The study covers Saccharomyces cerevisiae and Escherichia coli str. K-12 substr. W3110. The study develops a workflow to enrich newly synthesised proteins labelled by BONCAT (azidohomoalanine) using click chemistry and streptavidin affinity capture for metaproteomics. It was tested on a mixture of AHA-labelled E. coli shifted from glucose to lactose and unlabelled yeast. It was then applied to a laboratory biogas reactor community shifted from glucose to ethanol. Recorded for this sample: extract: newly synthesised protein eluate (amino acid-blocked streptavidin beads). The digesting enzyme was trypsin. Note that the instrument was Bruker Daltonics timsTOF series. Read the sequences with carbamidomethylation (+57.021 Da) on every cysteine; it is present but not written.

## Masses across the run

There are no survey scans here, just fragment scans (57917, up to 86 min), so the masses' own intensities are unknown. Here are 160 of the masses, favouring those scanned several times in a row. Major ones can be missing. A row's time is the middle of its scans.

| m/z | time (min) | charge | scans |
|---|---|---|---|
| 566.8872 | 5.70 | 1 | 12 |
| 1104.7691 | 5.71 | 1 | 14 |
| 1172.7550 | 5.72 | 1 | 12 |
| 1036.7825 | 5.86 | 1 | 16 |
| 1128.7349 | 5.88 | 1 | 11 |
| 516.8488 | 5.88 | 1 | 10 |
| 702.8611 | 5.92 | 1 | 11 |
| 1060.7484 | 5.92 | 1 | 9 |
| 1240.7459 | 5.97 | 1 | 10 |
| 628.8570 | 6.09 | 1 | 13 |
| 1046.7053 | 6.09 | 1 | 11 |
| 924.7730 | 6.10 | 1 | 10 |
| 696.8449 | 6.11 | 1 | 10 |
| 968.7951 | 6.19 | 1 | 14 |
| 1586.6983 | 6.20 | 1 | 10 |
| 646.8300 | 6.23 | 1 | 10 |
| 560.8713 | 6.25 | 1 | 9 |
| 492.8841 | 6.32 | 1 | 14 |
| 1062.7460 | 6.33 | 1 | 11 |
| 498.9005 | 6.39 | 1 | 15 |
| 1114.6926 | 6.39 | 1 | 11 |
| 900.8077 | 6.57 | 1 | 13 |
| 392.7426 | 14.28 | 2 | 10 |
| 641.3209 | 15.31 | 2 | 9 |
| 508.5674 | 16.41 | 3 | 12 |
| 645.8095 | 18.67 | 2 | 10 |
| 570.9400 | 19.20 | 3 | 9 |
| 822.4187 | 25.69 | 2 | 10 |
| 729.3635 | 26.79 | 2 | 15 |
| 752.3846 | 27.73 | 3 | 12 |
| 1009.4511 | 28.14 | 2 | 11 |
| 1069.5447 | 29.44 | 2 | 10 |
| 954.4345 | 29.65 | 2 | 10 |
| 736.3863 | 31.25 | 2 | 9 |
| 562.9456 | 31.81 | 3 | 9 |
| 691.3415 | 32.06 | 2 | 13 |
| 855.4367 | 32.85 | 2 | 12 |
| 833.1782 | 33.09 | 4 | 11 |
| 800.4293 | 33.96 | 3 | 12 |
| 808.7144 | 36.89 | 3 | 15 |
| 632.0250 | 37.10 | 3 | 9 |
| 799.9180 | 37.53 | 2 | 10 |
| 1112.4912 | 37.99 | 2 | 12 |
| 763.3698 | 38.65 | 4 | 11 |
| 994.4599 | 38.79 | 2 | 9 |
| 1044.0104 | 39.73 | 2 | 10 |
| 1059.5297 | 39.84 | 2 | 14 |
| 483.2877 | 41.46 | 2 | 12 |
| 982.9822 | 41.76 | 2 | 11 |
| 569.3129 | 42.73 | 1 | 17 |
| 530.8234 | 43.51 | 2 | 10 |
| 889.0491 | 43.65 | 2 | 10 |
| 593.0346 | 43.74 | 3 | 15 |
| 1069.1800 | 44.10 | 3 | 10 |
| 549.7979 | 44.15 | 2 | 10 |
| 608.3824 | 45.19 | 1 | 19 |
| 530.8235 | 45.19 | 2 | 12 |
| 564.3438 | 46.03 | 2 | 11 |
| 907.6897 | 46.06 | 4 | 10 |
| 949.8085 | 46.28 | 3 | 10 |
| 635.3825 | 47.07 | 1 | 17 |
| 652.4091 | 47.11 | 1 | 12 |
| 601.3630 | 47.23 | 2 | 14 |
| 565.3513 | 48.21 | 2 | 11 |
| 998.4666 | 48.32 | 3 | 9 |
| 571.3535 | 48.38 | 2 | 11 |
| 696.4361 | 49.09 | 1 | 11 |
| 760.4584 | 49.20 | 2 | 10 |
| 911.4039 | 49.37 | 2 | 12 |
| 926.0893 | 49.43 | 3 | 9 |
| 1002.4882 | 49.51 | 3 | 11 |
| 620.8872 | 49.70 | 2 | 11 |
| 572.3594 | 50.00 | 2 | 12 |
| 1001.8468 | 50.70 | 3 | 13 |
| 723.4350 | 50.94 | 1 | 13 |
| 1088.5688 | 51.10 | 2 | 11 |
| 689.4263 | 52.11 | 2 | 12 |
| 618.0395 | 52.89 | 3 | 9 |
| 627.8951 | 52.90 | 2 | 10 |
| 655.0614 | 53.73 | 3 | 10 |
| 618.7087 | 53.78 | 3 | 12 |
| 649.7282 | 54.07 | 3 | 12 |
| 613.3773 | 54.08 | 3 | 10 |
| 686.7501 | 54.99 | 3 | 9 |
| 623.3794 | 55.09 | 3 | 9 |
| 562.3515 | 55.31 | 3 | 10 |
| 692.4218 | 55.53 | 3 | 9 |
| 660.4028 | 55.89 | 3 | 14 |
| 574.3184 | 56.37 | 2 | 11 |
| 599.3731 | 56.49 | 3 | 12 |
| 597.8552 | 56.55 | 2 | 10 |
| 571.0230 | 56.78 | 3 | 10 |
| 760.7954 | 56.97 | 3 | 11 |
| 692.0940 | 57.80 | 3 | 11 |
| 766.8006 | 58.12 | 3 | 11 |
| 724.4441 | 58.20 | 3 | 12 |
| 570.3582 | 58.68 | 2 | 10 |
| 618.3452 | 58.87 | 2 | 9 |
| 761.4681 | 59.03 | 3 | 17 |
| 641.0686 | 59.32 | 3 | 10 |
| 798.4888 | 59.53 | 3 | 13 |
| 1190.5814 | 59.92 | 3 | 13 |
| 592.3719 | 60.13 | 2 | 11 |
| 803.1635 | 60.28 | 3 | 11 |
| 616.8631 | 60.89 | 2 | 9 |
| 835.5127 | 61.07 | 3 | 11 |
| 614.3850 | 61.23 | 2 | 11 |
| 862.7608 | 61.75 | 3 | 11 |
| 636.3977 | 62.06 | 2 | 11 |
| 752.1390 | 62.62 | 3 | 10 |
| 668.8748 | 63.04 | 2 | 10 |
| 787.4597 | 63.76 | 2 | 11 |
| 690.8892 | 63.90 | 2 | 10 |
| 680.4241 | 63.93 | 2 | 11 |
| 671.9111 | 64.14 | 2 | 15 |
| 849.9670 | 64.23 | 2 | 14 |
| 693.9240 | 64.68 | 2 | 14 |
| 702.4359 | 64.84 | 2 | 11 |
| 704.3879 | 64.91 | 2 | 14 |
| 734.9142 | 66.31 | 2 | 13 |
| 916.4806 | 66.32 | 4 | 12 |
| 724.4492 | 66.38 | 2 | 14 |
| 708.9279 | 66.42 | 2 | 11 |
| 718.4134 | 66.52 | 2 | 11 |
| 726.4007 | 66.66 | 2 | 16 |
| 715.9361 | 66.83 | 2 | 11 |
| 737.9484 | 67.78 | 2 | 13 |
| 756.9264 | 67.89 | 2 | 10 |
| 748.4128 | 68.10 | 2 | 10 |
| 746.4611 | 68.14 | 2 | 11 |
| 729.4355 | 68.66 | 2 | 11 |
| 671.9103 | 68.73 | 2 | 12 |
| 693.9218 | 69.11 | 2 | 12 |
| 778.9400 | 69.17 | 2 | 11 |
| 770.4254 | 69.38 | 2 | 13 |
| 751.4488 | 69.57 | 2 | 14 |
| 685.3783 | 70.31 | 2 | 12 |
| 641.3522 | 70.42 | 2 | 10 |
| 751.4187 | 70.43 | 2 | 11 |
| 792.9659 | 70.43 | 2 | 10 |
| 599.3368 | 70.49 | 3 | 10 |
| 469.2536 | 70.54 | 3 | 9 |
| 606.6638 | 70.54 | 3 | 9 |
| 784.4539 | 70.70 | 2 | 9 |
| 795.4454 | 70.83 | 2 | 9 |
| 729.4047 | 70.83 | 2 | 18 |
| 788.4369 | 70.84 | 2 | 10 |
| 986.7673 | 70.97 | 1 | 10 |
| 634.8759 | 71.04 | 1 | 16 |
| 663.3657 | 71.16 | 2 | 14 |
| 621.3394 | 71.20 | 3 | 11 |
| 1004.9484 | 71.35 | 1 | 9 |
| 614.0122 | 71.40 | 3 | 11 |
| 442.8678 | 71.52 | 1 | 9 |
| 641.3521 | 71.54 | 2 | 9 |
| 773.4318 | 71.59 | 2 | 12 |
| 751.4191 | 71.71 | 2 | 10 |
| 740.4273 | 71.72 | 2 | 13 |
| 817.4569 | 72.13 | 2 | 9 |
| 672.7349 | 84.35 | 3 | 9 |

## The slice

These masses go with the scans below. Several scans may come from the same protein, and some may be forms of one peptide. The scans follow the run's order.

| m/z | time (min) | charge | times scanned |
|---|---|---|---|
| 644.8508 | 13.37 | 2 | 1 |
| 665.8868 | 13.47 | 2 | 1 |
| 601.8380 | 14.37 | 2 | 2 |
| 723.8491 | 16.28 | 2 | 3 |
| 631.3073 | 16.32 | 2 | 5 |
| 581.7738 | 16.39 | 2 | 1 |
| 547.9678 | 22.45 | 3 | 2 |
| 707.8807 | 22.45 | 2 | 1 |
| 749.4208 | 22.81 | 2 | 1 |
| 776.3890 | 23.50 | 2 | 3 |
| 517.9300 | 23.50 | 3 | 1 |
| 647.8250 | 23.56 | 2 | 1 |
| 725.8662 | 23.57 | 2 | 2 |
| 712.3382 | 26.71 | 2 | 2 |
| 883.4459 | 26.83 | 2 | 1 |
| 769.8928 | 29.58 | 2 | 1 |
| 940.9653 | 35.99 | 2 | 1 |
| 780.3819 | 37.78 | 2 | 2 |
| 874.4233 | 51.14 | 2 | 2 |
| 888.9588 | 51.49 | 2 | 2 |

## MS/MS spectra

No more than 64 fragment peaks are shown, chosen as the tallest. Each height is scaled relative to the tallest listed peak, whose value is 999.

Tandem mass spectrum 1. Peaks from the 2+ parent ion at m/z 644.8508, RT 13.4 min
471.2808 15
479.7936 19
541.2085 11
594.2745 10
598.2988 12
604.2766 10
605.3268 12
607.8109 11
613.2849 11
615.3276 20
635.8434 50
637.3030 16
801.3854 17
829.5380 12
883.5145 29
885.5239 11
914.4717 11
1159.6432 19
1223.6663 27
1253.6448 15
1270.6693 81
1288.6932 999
Ions assigned:
  829.54 y_7+
  479.79 y_8++ +E
  801.39 b_7+
  914.47 b_8+ +L
  471.28 y_8-NH3++
  635.84 parent-H2O++
  1288.69 parent+
Ranked matches:
1. SNEERGKLVTR	0.90
Protein: Chaperone protein Skp (skp, P0AEU9)

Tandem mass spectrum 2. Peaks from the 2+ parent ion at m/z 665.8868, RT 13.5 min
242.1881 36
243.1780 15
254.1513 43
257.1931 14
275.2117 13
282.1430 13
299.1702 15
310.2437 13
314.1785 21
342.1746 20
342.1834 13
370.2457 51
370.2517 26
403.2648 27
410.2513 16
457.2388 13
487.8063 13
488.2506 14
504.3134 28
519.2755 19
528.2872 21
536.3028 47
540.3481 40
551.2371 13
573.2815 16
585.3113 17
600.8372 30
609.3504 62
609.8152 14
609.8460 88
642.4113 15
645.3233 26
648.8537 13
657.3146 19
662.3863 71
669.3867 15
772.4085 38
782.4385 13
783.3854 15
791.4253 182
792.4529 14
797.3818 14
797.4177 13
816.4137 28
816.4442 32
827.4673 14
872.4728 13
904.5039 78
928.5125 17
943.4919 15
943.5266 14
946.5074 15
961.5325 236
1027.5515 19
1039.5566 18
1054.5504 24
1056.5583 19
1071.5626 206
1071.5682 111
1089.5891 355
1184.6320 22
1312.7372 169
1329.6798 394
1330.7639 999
Ions assigned:
  275.21 y_2+ +KK
  403.26 y_3+ +Q
  504.31 y_4+ +T
  662.39 y_6+ +SA
  791.43 y_7+ +E
  904.50 y_8+ +I
  961.53 y_9+ +G
  1089.59 y_10+ +Q
  609.35 y_11++ +K
  242.19 b_2+ +LK
  370.25 b_3+ +Q
  540.35 b_5+ +GI
  669.39 b_6+ +E
  827.47 b_8+ +SA
  928.51 b_9+ +T
  1056.56 b_10+ +Q
  943.53 y_9-H2O+
  1071.57 y_10-H2O+
  536.30 y_10-H2O++
  600.84 y_11-NH3++
  1039.56 b_10-NH3+
  1330.76 parent+
  299.17 internal QGI
Ranked matches:
1. LKQGIESATQKK	0.99
Protein: Nucleotide-binding protein YajQ (yajQ, P0A8E9)

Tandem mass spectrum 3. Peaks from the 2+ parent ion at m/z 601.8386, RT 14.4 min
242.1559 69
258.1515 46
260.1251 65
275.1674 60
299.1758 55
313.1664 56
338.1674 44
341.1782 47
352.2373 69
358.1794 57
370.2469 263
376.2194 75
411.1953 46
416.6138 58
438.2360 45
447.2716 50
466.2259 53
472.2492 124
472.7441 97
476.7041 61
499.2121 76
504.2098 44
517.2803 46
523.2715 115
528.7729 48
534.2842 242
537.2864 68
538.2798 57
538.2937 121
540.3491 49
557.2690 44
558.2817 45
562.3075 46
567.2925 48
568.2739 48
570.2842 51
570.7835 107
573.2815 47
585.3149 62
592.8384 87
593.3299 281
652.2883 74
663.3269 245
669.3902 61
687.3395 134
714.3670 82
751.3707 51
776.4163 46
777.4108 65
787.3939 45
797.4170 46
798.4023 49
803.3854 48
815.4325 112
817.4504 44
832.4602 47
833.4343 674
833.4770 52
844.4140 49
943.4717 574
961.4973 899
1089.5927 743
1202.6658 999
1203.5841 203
Against scan 2, the neutral mass is about 128.10 Da lighter. The peaks in common include that scan's b_3+, b_5+ and b_6+. Moved by the same mass: scan 2's y_3+ to 275.17 (y_2+ here), y_4+ to 376.22 (y_3+ here), y_6+ to 534.28 (y_5+ here), y_7+ to 663.33 (y_6+ here), y_8+ to 776.42 (y_7+ here).
Ions assigned:
  275.17 y_2+ +QK
  376.22 y_3+ +T
  534.28 y_5+ +SA
  663.33 y_6+ +E
  776.42 y_7+ +I
  833.43 y_8+ +G
  961.50 y_9+ +Q
  1089.59 y_10+ +K
  370.25 b_3+ +LKQ
  540.35 b_5+ +GI
  669.39 b_6+ +E
  815.43 y_8-H2O+
  943.47 y_9-H2O+
  472.25 y_9-H2O++
  472.74 y_9-NH3++
  352.24 b_3-H2O+
  592.84 parent-H2O++
  593.33 parent-NH3++
  1202.67 parent+
  260.13 internal SAT
Ranked matches:
1. LKQGIESATQK	0.99
Protein: Nucleotide-binding protein YajQ (yajQ, P0A8E9)

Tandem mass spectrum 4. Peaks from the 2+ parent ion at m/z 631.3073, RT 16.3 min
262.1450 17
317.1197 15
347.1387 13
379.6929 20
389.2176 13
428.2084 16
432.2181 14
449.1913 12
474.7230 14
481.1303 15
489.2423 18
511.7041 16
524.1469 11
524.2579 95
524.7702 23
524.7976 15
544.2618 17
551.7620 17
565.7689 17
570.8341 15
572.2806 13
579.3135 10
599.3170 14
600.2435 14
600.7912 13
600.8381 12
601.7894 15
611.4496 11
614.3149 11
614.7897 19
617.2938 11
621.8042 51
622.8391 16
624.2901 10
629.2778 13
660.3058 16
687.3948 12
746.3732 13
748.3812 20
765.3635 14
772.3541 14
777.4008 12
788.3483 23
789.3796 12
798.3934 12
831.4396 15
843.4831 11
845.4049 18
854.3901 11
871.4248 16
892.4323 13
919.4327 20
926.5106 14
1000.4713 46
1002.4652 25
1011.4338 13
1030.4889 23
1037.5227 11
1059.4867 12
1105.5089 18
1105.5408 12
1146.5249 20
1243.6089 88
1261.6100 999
Ions assigned:
  524.26 y_9++
  772.35 b_7+
  871.42 b_8+ +V
  1000.47 b_9+ +E
  544.26 b_10++ +S
  379.69 y_6-NH3++
  845.40 y_7-NH3+
  1030.49 y_9-NH3+
  854.39 b_8-NH3+
  1261.61 parent+
Ranked matches:
1. VDNASREVESR	0.80
Protein: Nucleotide-binding protein YajQ (yajQ, P0A8E9), if the peptide is right

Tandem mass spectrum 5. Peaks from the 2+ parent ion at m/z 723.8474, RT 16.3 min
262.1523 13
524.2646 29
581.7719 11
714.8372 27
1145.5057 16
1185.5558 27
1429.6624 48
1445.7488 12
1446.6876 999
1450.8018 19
Ions assigned:
  262.15 y_2+ +SR
  524.26 y_9++
  581.77 y_10++ +D
  1185.56 b_11+
  1145.51 y_10-NH3+
  714.84 parent-H2O++
  1446.69 parent+
Ranked matches:
1. NAVDNASREVESR	0.90
Protein: Nucleotide-binding protein YajQ (yajQ, P0A8E9)

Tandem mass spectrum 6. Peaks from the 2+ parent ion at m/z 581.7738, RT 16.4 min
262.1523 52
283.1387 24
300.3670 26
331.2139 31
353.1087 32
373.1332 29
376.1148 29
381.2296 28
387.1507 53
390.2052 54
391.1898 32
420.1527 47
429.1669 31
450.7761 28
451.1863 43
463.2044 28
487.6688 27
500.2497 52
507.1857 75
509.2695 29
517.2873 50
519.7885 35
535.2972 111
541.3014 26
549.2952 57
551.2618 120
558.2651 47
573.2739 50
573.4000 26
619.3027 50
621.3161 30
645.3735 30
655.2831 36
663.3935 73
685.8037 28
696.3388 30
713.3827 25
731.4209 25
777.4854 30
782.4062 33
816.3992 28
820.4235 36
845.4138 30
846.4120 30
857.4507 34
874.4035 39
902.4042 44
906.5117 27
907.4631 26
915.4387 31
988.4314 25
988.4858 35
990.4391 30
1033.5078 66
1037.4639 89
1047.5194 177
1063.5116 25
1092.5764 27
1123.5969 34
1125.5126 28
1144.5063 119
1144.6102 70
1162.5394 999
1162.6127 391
Ions assigned:
  262.15 y_2+ +SR
  391.19 y_3+ +E
  619.30 y_5+ +EV
  1047.52 y_9+
  988.43 b_9+
  845.41 y_7-NH3+
  655.28 b_6-H2O+
  573.27 parent-NH3++
  1162.54 parent+
  846.41 y_7-NH3+ M+1
Ranked matches:
1. DNASREVESR	0.75
Protein: Nucleotide-binding protein YajQ (yajQ, P0A8E9), if the peptide is right

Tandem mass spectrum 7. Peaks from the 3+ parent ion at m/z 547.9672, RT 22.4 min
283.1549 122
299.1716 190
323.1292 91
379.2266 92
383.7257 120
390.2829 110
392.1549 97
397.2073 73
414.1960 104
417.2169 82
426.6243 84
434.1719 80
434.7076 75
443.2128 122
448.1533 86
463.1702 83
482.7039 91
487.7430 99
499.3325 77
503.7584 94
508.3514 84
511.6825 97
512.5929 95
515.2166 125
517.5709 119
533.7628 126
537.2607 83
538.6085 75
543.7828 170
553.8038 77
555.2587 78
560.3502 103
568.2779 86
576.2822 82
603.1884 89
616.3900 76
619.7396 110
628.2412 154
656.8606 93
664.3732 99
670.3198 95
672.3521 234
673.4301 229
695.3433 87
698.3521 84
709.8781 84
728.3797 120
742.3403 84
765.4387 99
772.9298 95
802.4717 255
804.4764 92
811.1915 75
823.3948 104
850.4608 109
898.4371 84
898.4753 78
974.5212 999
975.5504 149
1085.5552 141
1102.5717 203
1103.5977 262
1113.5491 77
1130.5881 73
Ions assigned:
  560.35 y_5+
  673.43 y_6+ +I
  802.47 y_7+ +E
  974.52 y_9+ +GD
  1102.57 y_10+ +Q
  672.35 y_12++ +QI
  299.17 b_3+ +VQA
  1085.56 y_10-NH3+
  823.39 b_8-NH3+
  414.20 internal IQGD
Ranked matches:
1. VQAQIQGDEIRVTGK	0.90
Protein: Nucleotide-binding protein YajQ (yajQ, P0A8E9)

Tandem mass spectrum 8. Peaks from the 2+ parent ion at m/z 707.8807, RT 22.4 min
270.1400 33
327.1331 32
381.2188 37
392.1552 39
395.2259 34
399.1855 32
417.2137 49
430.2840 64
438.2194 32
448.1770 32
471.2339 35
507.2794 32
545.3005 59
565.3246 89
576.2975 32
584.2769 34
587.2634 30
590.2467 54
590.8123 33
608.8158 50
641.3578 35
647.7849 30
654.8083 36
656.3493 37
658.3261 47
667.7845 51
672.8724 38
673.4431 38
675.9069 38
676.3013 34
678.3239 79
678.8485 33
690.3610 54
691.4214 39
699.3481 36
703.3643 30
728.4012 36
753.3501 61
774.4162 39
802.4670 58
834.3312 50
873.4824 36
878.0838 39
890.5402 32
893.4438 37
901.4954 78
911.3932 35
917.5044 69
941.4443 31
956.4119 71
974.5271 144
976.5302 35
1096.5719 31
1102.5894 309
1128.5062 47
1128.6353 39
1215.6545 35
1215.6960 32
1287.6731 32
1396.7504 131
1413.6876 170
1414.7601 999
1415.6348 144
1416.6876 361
Relative to scan 7, the neutral mass is about 227.13 Da lighter. Shared peaks include scan 7's y_6+, y_7+, y_9+ and y_10+.
Ions assigned:
  673.44 y_6+
  802.47 y_7+ +E
  917.50 y_8+ +D
  974.53 y_9+ +G
  1102.59 y_10+ +Q
  1215.65 y_11+ +I
  1414.76 parent+
Ranked matches:
1. AQIQGDEIRVTGK	0.80
Protein: Nucleotide-binding protein YajQ (yajQ, P0A8E9), if the peptide is right

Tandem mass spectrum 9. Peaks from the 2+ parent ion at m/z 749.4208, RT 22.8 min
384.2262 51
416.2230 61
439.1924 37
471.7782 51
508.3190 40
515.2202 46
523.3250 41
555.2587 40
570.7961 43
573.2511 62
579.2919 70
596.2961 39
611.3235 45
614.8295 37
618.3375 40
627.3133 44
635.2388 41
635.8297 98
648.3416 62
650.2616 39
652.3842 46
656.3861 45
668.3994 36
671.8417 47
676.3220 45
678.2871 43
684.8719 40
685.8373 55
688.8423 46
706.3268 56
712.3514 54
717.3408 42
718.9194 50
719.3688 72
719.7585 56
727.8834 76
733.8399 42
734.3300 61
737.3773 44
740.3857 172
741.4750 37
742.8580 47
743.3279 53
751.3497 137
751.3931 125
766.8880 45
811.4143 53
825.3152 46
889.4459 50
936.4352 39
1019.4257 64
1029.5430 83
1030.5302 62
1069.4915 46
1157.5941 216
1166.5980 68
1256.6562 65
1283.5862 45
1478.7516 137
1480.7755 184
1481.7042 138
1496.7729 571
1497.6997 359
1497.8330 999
Ions assigned:
  717.34 y_6+
  1029.54 y_9+ +AQI
  1157.59 y_10+ +Q
  579.29 y_10++
  1256.66 y_11+ +V
  668.40 b_6+
  570.80 y_10-NH3++
  523.33 b_5-NH3+
  1497.83 parent+
Ranked matches:
1. LKVQAQIQGDEIR	0.90
Protein: Nucleotide-binding protein YajQ (yajQ, P0A8E9)

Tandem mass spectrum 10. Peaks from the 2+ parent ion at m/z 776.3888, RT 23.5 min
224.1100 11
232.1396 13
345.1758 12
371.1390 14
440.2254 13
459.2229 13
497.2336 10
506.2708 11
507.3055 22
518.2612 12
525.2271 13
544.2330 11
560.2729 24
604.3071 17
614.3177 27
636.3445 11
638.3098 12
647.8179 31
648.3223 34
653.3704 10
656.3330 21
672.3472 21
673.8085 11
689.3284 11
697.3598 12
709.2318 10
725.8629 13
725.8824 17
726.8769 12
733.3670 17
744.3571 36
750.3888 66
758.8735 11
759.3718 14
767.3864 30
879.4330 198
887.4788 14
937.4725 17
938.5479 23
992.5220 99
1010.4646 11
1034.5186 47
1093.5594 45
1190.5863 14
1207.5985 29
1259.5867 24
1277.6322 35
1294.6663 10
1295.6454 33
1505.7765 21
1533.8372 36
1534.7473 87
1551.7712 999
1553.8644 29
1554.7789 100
Ions assigned:
  232.14 y_2+ +GR
  507.31 y_4+ +FK
  636.34 y_5+ +E
  750.39 y_6+ +N
  879.43 y_7+ +E
  440.23 y_7++
  992.52 y_8+ +L
  1093.56 y_9+ +T
  1207.60 y_10+ +N
  604.31 y_10++
  647.82 y_11++ +S
  697.36 y_12++ +V
  725.86 y_13++ +G
  345.18 b_4+
  459.22 b_5+ +N
  560.27 b_6+ +T
  689.33 b_13++
  733.37 y_6-NH3+
  1190.59 y_10-NH3+
  1277.63 y_11-NH3+
  656.33 b_7-NH3+
  767.39 parent-H2O++
  1551.77 parent+
  648.32 y_11++ M+1
Ranked matches:
1. TGVSNTLENEFKGR	0.99
Protein: Chaperone protein Skp (skp, P0AEU9)

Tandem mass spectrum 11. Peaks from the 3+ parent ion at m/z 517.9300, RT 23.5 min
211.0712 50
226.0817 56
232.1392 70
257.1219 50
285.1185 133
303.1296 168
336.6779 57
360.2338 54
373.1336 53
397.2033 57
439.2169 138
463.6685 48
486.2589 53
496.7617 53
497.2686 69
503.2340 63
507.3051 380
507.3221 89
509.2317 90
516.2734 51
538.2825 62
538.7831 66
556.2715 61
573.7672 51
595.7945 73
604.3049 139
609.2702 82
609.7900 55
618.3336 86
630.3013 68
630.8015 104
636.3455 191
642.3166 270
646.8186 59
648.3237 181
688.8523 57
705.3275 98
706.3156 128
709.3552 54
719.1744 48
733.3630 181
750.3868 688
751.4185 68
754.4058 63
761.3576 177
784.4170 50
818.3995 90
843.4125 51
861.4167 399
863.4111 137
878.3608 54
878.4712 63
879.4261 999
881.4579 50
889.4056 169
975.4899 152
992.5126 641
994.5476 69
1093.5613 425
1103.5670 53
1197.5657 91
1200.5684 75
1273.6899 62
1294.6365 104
Same neutral mass as scan 10, in a different charge state and at about the same time. Shared peaks include scan 10's y_2+, y_4+, y_5+, y_6+, y_7+, y_8+, y_9+ and y_10++.
Ions assigned:
  232.14 y_2+ +GR
  360.23 y_3+ +K
  507.31 y_4+ +F
  636.35 y_5+ +E
  750.39 y_6+ +N
  879.43 y_7+ +E
  992.51 y_8+ +L
  496.76 y_8++
  1093.56 y_9+ +T
  604.30 y_10++ +N
  1294.64 y_11+ +S
  618.33 y_5-H2O+
  733.36 y_6-NH3+
  861.42 y_7-H2O+
  975.49 y_8-NH3+
  538.28 y_9-H2O++
  595.79 y_10-NH3++
  285.12 internal SNT-H2O
  303.13 internal SNT
  373.13 internal ENE
  538.78 y_9-H2O++ M+1
Ranked matches:
1. TGVSNTLENEFKGR	0.99
Protein: Chaperone protein Skp (skp, P0AEU9)

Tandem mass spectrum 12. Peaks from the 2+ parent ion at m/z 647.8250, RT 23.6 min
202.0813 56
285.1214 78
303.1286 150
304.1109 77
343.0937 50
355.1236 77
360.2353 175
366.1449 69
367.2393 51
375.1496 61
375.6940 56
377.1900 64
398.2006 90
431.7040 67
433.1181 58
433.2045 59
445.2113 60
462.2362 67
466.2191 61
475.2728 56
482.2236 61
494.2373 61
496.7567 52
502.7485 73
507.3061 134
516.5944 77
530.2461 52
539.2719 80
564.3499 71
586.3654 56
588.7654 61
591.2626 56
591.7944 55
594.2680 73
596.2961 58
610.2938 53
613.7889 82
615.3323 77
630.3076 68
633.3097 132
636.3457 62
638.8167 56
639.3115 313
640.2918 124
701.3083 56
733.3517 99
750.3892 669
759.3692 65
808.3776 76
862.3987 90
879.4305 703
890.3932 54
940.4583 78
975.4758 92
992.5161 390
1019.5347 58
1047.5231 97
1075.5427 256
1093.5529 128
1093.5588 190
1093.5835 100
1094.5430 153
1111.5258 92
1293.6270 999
Compared with scan 10, the neutral mass is about 257.13 Da lighter. Shared peaks include that scan's y_4+, y_5+, y_6+, y_7+, y_8+ and y_9+.
Ions assigned:
  360.24 y_3+ +KGR
  507.31 y_4+ +F
  636.35 y_5+ +E
  750.39 y_6+ +N
  375.69 y_6++
  879.43 y_7+ +E
  992.52 y_8+ +L
  496.76 y_8++
  1093.56 y_9+ +T
  202.08 b_2+ +SN
  303.13 b_3+ +T
  733.35 y_6-NH3+
  862.40 y_7-NH3+
  431.70 y_7-NH3++
  975.48 y_8-NH3+
  1075.54 y_9-H2O+
  285.12 b_3-H2O+
  398.20 b_4-H2O+
  638.82 parent-H2O++
  639.31 parent-NH3++
  462.24 internal EFKG
Ranked matches:
1. SNTLENEFKGR	0.99
Protein: Chaperone protein Skp (skp, P0AEU9)

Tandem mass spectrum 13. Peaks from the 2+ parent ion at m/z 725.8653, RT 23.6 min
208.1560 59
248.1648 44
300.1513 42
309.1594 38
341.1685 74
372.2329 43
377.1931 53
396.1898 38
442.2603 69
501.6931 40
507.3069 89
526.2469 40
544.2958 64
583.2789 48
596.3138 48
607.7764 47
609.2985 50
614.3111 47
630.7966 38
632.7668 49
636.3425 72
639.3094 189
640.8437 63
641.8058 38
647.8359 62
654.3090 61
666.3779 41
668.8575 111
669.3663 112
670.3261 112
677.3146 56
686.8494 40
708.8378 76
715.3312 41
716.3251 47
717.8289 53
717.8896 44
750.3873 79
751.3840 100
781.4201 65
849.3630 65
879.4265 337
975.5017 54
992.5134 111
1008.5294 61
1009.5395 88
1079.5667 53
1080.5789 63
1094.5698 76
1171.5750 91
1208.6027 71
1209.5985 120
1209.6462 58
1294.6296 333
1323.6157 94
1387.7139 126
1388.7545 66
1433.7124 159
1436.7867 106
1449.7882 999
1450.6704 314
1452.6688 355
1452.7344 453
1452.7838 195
Compared with scan 10, the neutral mass is about 101.05 Da lighter. Shared peaks include that scan's y_4+, y_5+, y_6+, y_7+ and y_8+.
Ions assigned:
  507.31 y_4+
  636.34 y_5+ +E
  750.39 y_6+ +N
  879.43 y_7+ +E
  992.51 y_8+ +L
  1294.63 y_11+ +SNT
  647.84 y_11++
  975.50 y_8-NH3+
  639.31 y_11-NH3++
Ranked matches:
1. GVSNTLENEFKGR	0.99
Protein: Chaperone protein Skp (skp, P0AEU9)

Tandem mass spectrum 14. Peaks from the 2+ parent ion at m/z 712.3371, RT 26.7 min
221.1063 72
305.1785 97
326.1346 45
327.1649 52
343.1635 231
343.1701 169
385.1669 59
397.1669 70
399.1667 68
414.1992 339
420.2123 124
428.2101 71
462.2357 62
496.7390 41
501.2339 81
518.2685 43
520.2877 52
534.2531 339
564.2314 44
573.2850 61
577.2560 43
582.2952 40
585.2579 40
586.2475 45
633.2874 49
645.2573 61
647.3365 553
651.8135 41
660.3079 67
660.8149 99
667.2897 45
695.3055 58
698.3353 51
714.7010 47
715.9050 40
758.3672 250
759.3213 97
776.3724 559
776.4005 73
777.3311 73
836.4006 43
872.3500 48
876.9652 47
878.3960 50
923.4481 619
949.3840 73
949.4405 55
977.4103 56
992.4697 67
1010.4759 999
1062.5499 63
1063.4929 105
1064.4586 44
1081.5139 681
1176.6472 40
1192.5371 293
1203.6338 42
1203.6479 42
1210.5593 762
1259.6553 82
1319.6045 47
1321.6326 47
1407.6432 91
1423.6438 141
Ions assigned:
  305.18 y_3+ +ASK
  420.21 y_4+ +D
  534.25 y_5+ +N
  647.34 y_6+ +L
  776.37 y_7+ +E
  923.45 y_8+ +F
  462.24 y_8++
  1010.48 y_9+ +S
  1081.51 y_10+ +A
  1210.56 y_11+ +E
  343.16 b_3+ +NVE
  414.20 b_4+ +A
  501.23 b_5+ +S
  777.33 b_7+ +FE
  758.37 y_7-H2O+
  992.47 y_9-H2O+
  496.74 y_9-H2O++
  1063.49 y_10-H2O+
  1192.54 y_11-H2O+
  326.13 b_3-NH3+
  397.17 b_4-NH3+
  759.32 b_7-H2O+
Ranked matches:
1. NVEASFELNDASK	0.99
Protein: Nucleotide-binding protein YajQ (yajQ, P0A8E9)

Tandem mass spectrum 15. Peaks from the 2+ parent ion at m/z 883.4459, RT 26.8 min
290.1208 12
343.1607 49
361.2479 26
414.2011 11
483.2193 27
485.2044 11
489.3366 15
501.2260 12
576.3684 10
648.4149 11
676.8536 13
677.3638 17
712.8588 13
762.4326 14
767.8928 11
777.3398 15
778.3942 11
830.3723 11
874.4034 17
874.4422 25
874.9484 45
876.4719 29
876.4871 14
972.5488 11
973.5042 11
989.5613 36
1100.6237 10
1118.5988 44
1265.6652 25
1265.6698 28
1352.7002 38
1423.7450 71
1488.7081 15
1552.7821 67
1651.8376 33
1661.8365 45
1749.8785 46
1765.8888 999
Against scan 14, this peptide measures about 342.22 Da heavier. The peaks in common include that scan's b_3+, b_4+, b_5+ and b_7+. Shifted by that mass: that scan's y_4+ to 762.43 (y_7+ here), y_5+ to 876.47 (y_8+ here), y_6+ to 989.56 (y_9+ here), y_7+ to 1118.60 (y_10+ here), y_8+ to 1265.67 (y_11+ here).
Ions assigned:
  361.25 y_3+ +TIK
  489.34 y_4+ +K
  576.37 y_5+ +S
  762.43 y_7+ +DA
  876.47 y_8+ +N
  989.56 y_9+ +L
  1118.60 y_10+ +E
  1265.67 y_11+ +F
  1352.70 y_12+ +S
  676.85 y_12++
  1423.75 y_13+ +A
  1552.78 y_14+ +E
  1651.84 y_15+ +V
  343.16 b_3+ +NVE
  414.20 b_4+ +A
  501.23 b_5+ +S
  777.34 b_7+ +FE
  767.89 y_14-H2O++
  483.22 b_5-H2O+
  1488.71 b_14-H2O+
  874.44 parent-H2O++
  1765.89 parent+
  874.95 parent-H2O++ M+1
Ranked matches:
1. NVEASFELNDASKTIK	0.99
Protein: Nucleotide-binding protein YajQ (yajQ, P0A8E9)

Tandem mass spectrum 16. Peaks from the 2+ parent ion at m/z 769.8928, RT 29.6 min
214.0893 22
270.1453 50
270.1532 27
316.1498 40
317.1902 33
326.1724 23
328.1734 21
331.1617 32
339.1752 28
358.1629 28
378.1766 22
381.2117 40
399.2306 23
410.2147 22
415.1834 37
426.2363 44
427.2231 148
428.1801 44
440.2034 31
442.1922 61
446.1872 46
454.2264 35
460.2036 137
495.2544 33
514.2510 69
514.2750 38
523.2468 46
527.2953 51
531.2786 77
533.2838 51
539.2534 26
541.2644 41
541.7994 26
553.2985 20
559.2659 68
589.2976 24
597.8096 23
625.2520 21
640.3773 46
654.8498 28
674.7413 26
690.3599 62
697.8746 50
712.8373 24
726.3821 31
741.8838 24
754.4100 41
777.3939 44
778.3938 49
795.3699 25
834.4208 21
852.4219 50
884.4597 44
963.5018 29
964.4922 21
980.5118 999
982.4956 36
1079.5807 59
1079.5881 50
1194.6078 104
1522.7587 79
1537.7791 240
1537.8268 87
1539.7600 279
Ions assigned:
  527.30 y_5+
  640.38 y_6+ +I
  754.41 y_7+ +N
  980.51 y_9+ +PE
  1079.58 y_10+ +V
  1194.61 y_11+ +D
  597.81 y_11++
  697.87 y_13++ +SL
  460.20 b_5+
  559.27 b_6+ +V
  410.21 y_4-H2O+
  963.50 y_9-NH3+
  589.30 y_11-NH3++
  442.19 b_5-H2O+
  541.26 b_6-H2O+
  531.28 a_6+
  316.15 internal SLD
  326.17 internal VPE
  454.23 internal PENI
  553.30 internal PENIV
  690.36 internal PENIVH
Ranked matches:
1. GSSLDVPENIVHSGK	0.99
Protein: Nucleotide-binding protein YajQ (yajQ, P0A8E9)

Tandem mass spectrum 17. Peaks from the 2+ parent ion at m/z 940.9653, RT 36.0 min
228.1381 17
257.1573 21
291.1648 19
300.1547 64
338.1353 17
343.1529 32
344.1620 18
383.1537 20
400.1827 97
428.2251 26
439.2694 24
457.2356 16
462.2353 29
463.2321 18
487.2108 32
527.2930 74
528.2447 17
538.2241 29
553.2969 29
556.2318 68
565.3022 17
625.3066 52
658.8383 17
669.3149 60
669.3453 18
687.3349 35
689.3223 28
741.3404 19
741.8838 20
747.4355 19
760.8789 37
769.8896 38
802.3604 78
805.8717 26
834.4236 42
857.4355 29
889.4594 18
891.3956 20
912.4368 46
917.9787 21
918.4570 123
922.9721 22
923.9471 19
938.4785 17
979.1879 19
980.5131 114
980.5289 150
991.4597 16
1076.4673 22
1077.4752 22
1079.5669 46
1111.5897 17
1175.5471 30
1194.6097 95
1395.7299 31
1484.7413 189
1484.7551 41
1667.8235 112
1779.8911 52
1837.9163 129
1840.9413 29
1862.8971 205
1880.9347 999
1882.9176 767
Relative to scan 16, this peptide measures about 342.14 Da heavier. The peaks in common include scan 16's y_5+, y_9+, y_10+ and y_11+. Moved by the same mass: scan 16's b_5+ to 802.36 (b_8+ here).
Ions assigned:
  291.16 y_3+ +SGK
  428.23 y_4+ +H
  527.29 y_5+ +V
  980.51 y_9+
  1079.57 y_10+ +V
  1194.61 y_11+ +D
  769.89 y_15++
  1667.82 y_16+ +E
  834.42 y_16++
  400.18 b_4+
  487.21 b_5+ +S
  687.33 b_7+ +SL
  802.36 b_8+ +D
  760.88 y_15-H2O++
  556.23 b_6-H2O+
  669.31 b_7-H2O+
  1880.93 parent+
  300.15 internal IEG
  553.30 internal PENIV
Ranked matches:
1. [Carbamyl]-GIEGSSLDVPENIVHSGK	0.85
Protein: Nucleotide-binding protein YajQ (yajQ, P0A8E9)

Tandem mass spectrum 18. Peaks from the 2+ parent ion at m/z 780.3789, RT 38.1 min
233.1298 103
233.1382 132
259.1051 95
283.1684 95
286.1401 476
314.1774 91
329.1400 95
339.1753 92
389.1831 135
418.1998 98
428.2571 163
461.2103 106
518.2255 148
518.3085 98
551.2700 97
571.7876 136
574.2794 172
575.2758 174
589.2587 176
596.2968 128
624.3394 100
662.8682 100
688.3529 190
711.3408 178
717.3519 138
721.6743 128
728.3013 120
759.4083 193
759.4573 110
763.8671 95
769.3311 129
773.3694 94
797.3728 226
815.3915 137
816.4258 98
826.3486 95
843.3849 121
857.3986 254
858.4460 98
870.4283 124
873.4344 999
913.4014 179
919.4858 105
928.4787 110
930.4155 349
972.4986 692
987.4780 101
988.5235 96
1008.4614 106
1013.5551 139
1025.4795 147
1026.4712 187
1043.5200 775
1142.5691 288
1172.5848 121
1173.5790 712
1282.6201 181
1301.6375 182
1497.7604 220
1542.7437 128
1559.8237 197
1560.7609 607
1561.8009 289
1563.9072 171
Ions assigned:
  418.20 y_4+
  858.45 y_8+
  815.39 b_8+
  930.42 b_9+ +D
  1043.52 b_10+ +L
  1142.57 b_11+ +V
  797.37 b_8-H2O+
  913.40 b_9-NH3+
  1025.48 b_10-H2O+
  1026.47 b_10-NH3+
Ranked matches:
1. SVANSQDIDLVVDAN	0.80
Protein: Chaperone protein Skp (skp, P0AEU9), if the peptide is right

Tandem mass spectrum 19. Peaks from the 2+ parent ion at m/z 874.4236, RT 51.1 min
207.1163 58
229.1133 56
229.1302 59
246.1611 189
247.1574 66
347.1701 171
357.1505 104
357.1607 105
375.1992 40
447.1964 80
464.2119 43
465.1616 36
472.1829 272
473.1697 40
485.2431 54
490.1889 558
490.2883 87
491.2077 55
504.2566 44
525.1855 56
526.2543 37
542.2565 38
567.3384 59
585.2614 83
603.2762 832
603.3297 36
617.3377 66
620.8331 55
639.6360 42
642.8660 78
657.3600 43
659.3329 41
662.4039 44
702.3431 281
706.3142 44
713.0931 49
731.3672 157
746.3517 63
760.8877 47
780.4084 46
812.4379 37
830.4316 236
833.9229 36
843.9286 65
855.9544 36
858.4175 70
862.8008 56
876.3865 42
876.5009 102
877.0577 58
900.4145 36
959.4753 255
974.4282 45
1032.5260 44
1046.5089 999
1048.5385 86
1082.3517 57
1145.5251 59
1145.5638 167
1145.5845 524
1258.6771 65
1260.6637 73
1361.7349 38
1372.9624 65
Ions assigned:
  375.20 y_3+ +EAR
  731.37 y_6+ +DLQ
  830.43 y_7+ +V
  959.48 y_8+ +E
  1046.51 y_9+ +S
  1145.58 y_10+ +V
  1258.68 y_11+ +I
  760.89 y_13++ +FD
  490.19 b_4+
  603.28 b_5+ +I
  702.34 b_6+ +V
  229.13 y_2-NH3+
  485.24 y_4-H2O+
  812.44 y_7-H2O+
  620.83 y_11-H2O++
  357.16 b_3-H2O+
  472.18 b_4-H2O+
  585.26 b_5-H2O+
  900.41 b_8-H2O+
  347.17 a_3+
Ranked matches:
1. [Carbamyl]-PSFDIVSEVDLQEAR	0.85
Protein: Nucleotide-binding protein YajQ (yajQ, P0A8E9)

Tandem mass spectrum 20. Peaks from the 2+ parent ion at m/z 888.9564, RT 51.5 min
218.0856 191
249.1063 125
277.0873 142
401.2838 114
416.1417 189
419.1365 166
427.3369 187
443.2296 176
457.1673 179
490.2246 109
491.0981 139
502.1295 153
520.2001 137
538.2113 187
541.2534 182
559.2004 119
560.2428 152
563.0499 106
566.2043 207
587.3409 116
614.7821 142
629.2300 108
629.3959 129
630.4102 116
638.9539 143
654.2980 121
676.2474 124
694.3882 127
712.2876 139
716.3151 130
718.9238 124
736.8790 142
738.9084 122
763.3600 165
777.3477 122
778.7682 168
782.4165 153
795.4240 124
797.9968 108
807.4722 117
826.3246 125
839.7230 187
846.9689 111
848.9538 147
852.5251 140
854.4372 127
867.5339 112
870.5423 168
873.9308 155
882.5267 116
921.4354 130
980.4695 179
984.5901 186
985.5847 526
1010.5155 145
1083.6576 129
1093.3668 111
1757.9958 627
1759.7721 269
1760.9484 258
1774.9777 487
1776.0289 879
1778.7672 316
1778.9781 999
Ions assigned:
  401.28 y_3+ +ILR
  629.40 y_5+ +LD
  870.54 y_7+ +QL
  984.59 y_8+ +N
  1083.66 y_9+ +V
  419.14 b_4+
  566.20 b_5+ +F
  852.53 y_7-H2O+
  676.25 b_6-H2O+
  538.21 a_5+
Ranked matches:
1. SESDFQVNQLLDILR	0.85
Protein: Nucleotide-binding protein YajQ (yajQ, P0A8E9)

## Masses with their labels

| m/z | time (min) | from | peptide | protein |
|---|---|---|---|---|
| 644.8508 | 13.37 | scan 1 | SNEERGKLVTR | skp |
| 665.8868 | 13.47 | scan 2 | LKQGIESATQKK | yajQ |
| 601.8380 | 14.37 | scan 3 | LKQGIESATQK | yajQ |
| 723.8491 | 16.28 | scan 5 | NAVDNASREVESR | yajQ |
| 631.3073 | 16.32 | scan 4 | VDNASREVESR (uncertain) | yajQ, if the peptide is right |
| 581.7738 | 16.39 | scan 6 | DNASREVESR (uncertain) | yajQ, if the peptide is right |
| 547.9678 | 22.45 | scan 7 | VQAQIQGDEIRVTGK | yajQ |
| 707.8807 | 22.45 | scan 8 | AQIQGDEIRVTGK (uncertain) | yajQ, if the peptide is right |
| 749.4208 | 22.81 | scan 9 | LKVQAQIQGDEIR | yajQ |
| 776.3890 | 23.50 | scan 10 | TGVSNTLENEFKGR | skp |
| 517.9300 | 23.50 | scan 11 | TGVSNTLENEFKGR | skp |
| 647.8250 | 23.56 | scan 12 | SNTLENEFKGR | skp |
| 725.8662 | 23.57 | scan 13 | GVSNTLENEFKGR | skp |
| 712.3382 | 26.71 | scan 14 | NVEASFELNDASK | yajQ |
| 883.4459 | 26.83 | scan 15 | NVEASFELNDASKTIK | yajQ |
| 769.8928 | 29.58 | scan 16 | GSSLDVPENIVHSGK | yajQ |
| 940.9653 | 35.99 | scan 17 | [Carbamyl]-GIEGSSLDVPENIVHSGK | yajQ |
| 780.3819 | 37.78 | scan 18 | SVANSQDIDLVVDAN (uncertain) | skp, if the peptide is right |
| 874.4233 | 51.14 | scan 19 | [Carbamyl]-PSFDIVSEVDLQEAR | yajQ |
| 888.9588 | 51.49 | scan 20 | SESDFQVNQLLDILR | yajQ |

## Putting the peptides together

- Scans 1, 10, 11, 12 and 13: 4 peptides of Chaperone protein Skp (skp, P0AEU9). These scans cover residues 40-53 and 109-119 of its 161 residues. Scan 18 may belong here too.
- Scans 2, 3, 5, 7, 9, 14, 15, 16, 17, 19 and 20: 11 peptides of Nucleotide-binding protein YajQ (yajQ, P0A8E9). These scans cover residues 2-29, 34-49, 52-66, 73-90, 98-109 and 119-135 of its 163 residues. Scans 4, 6 and 8 may belong here too.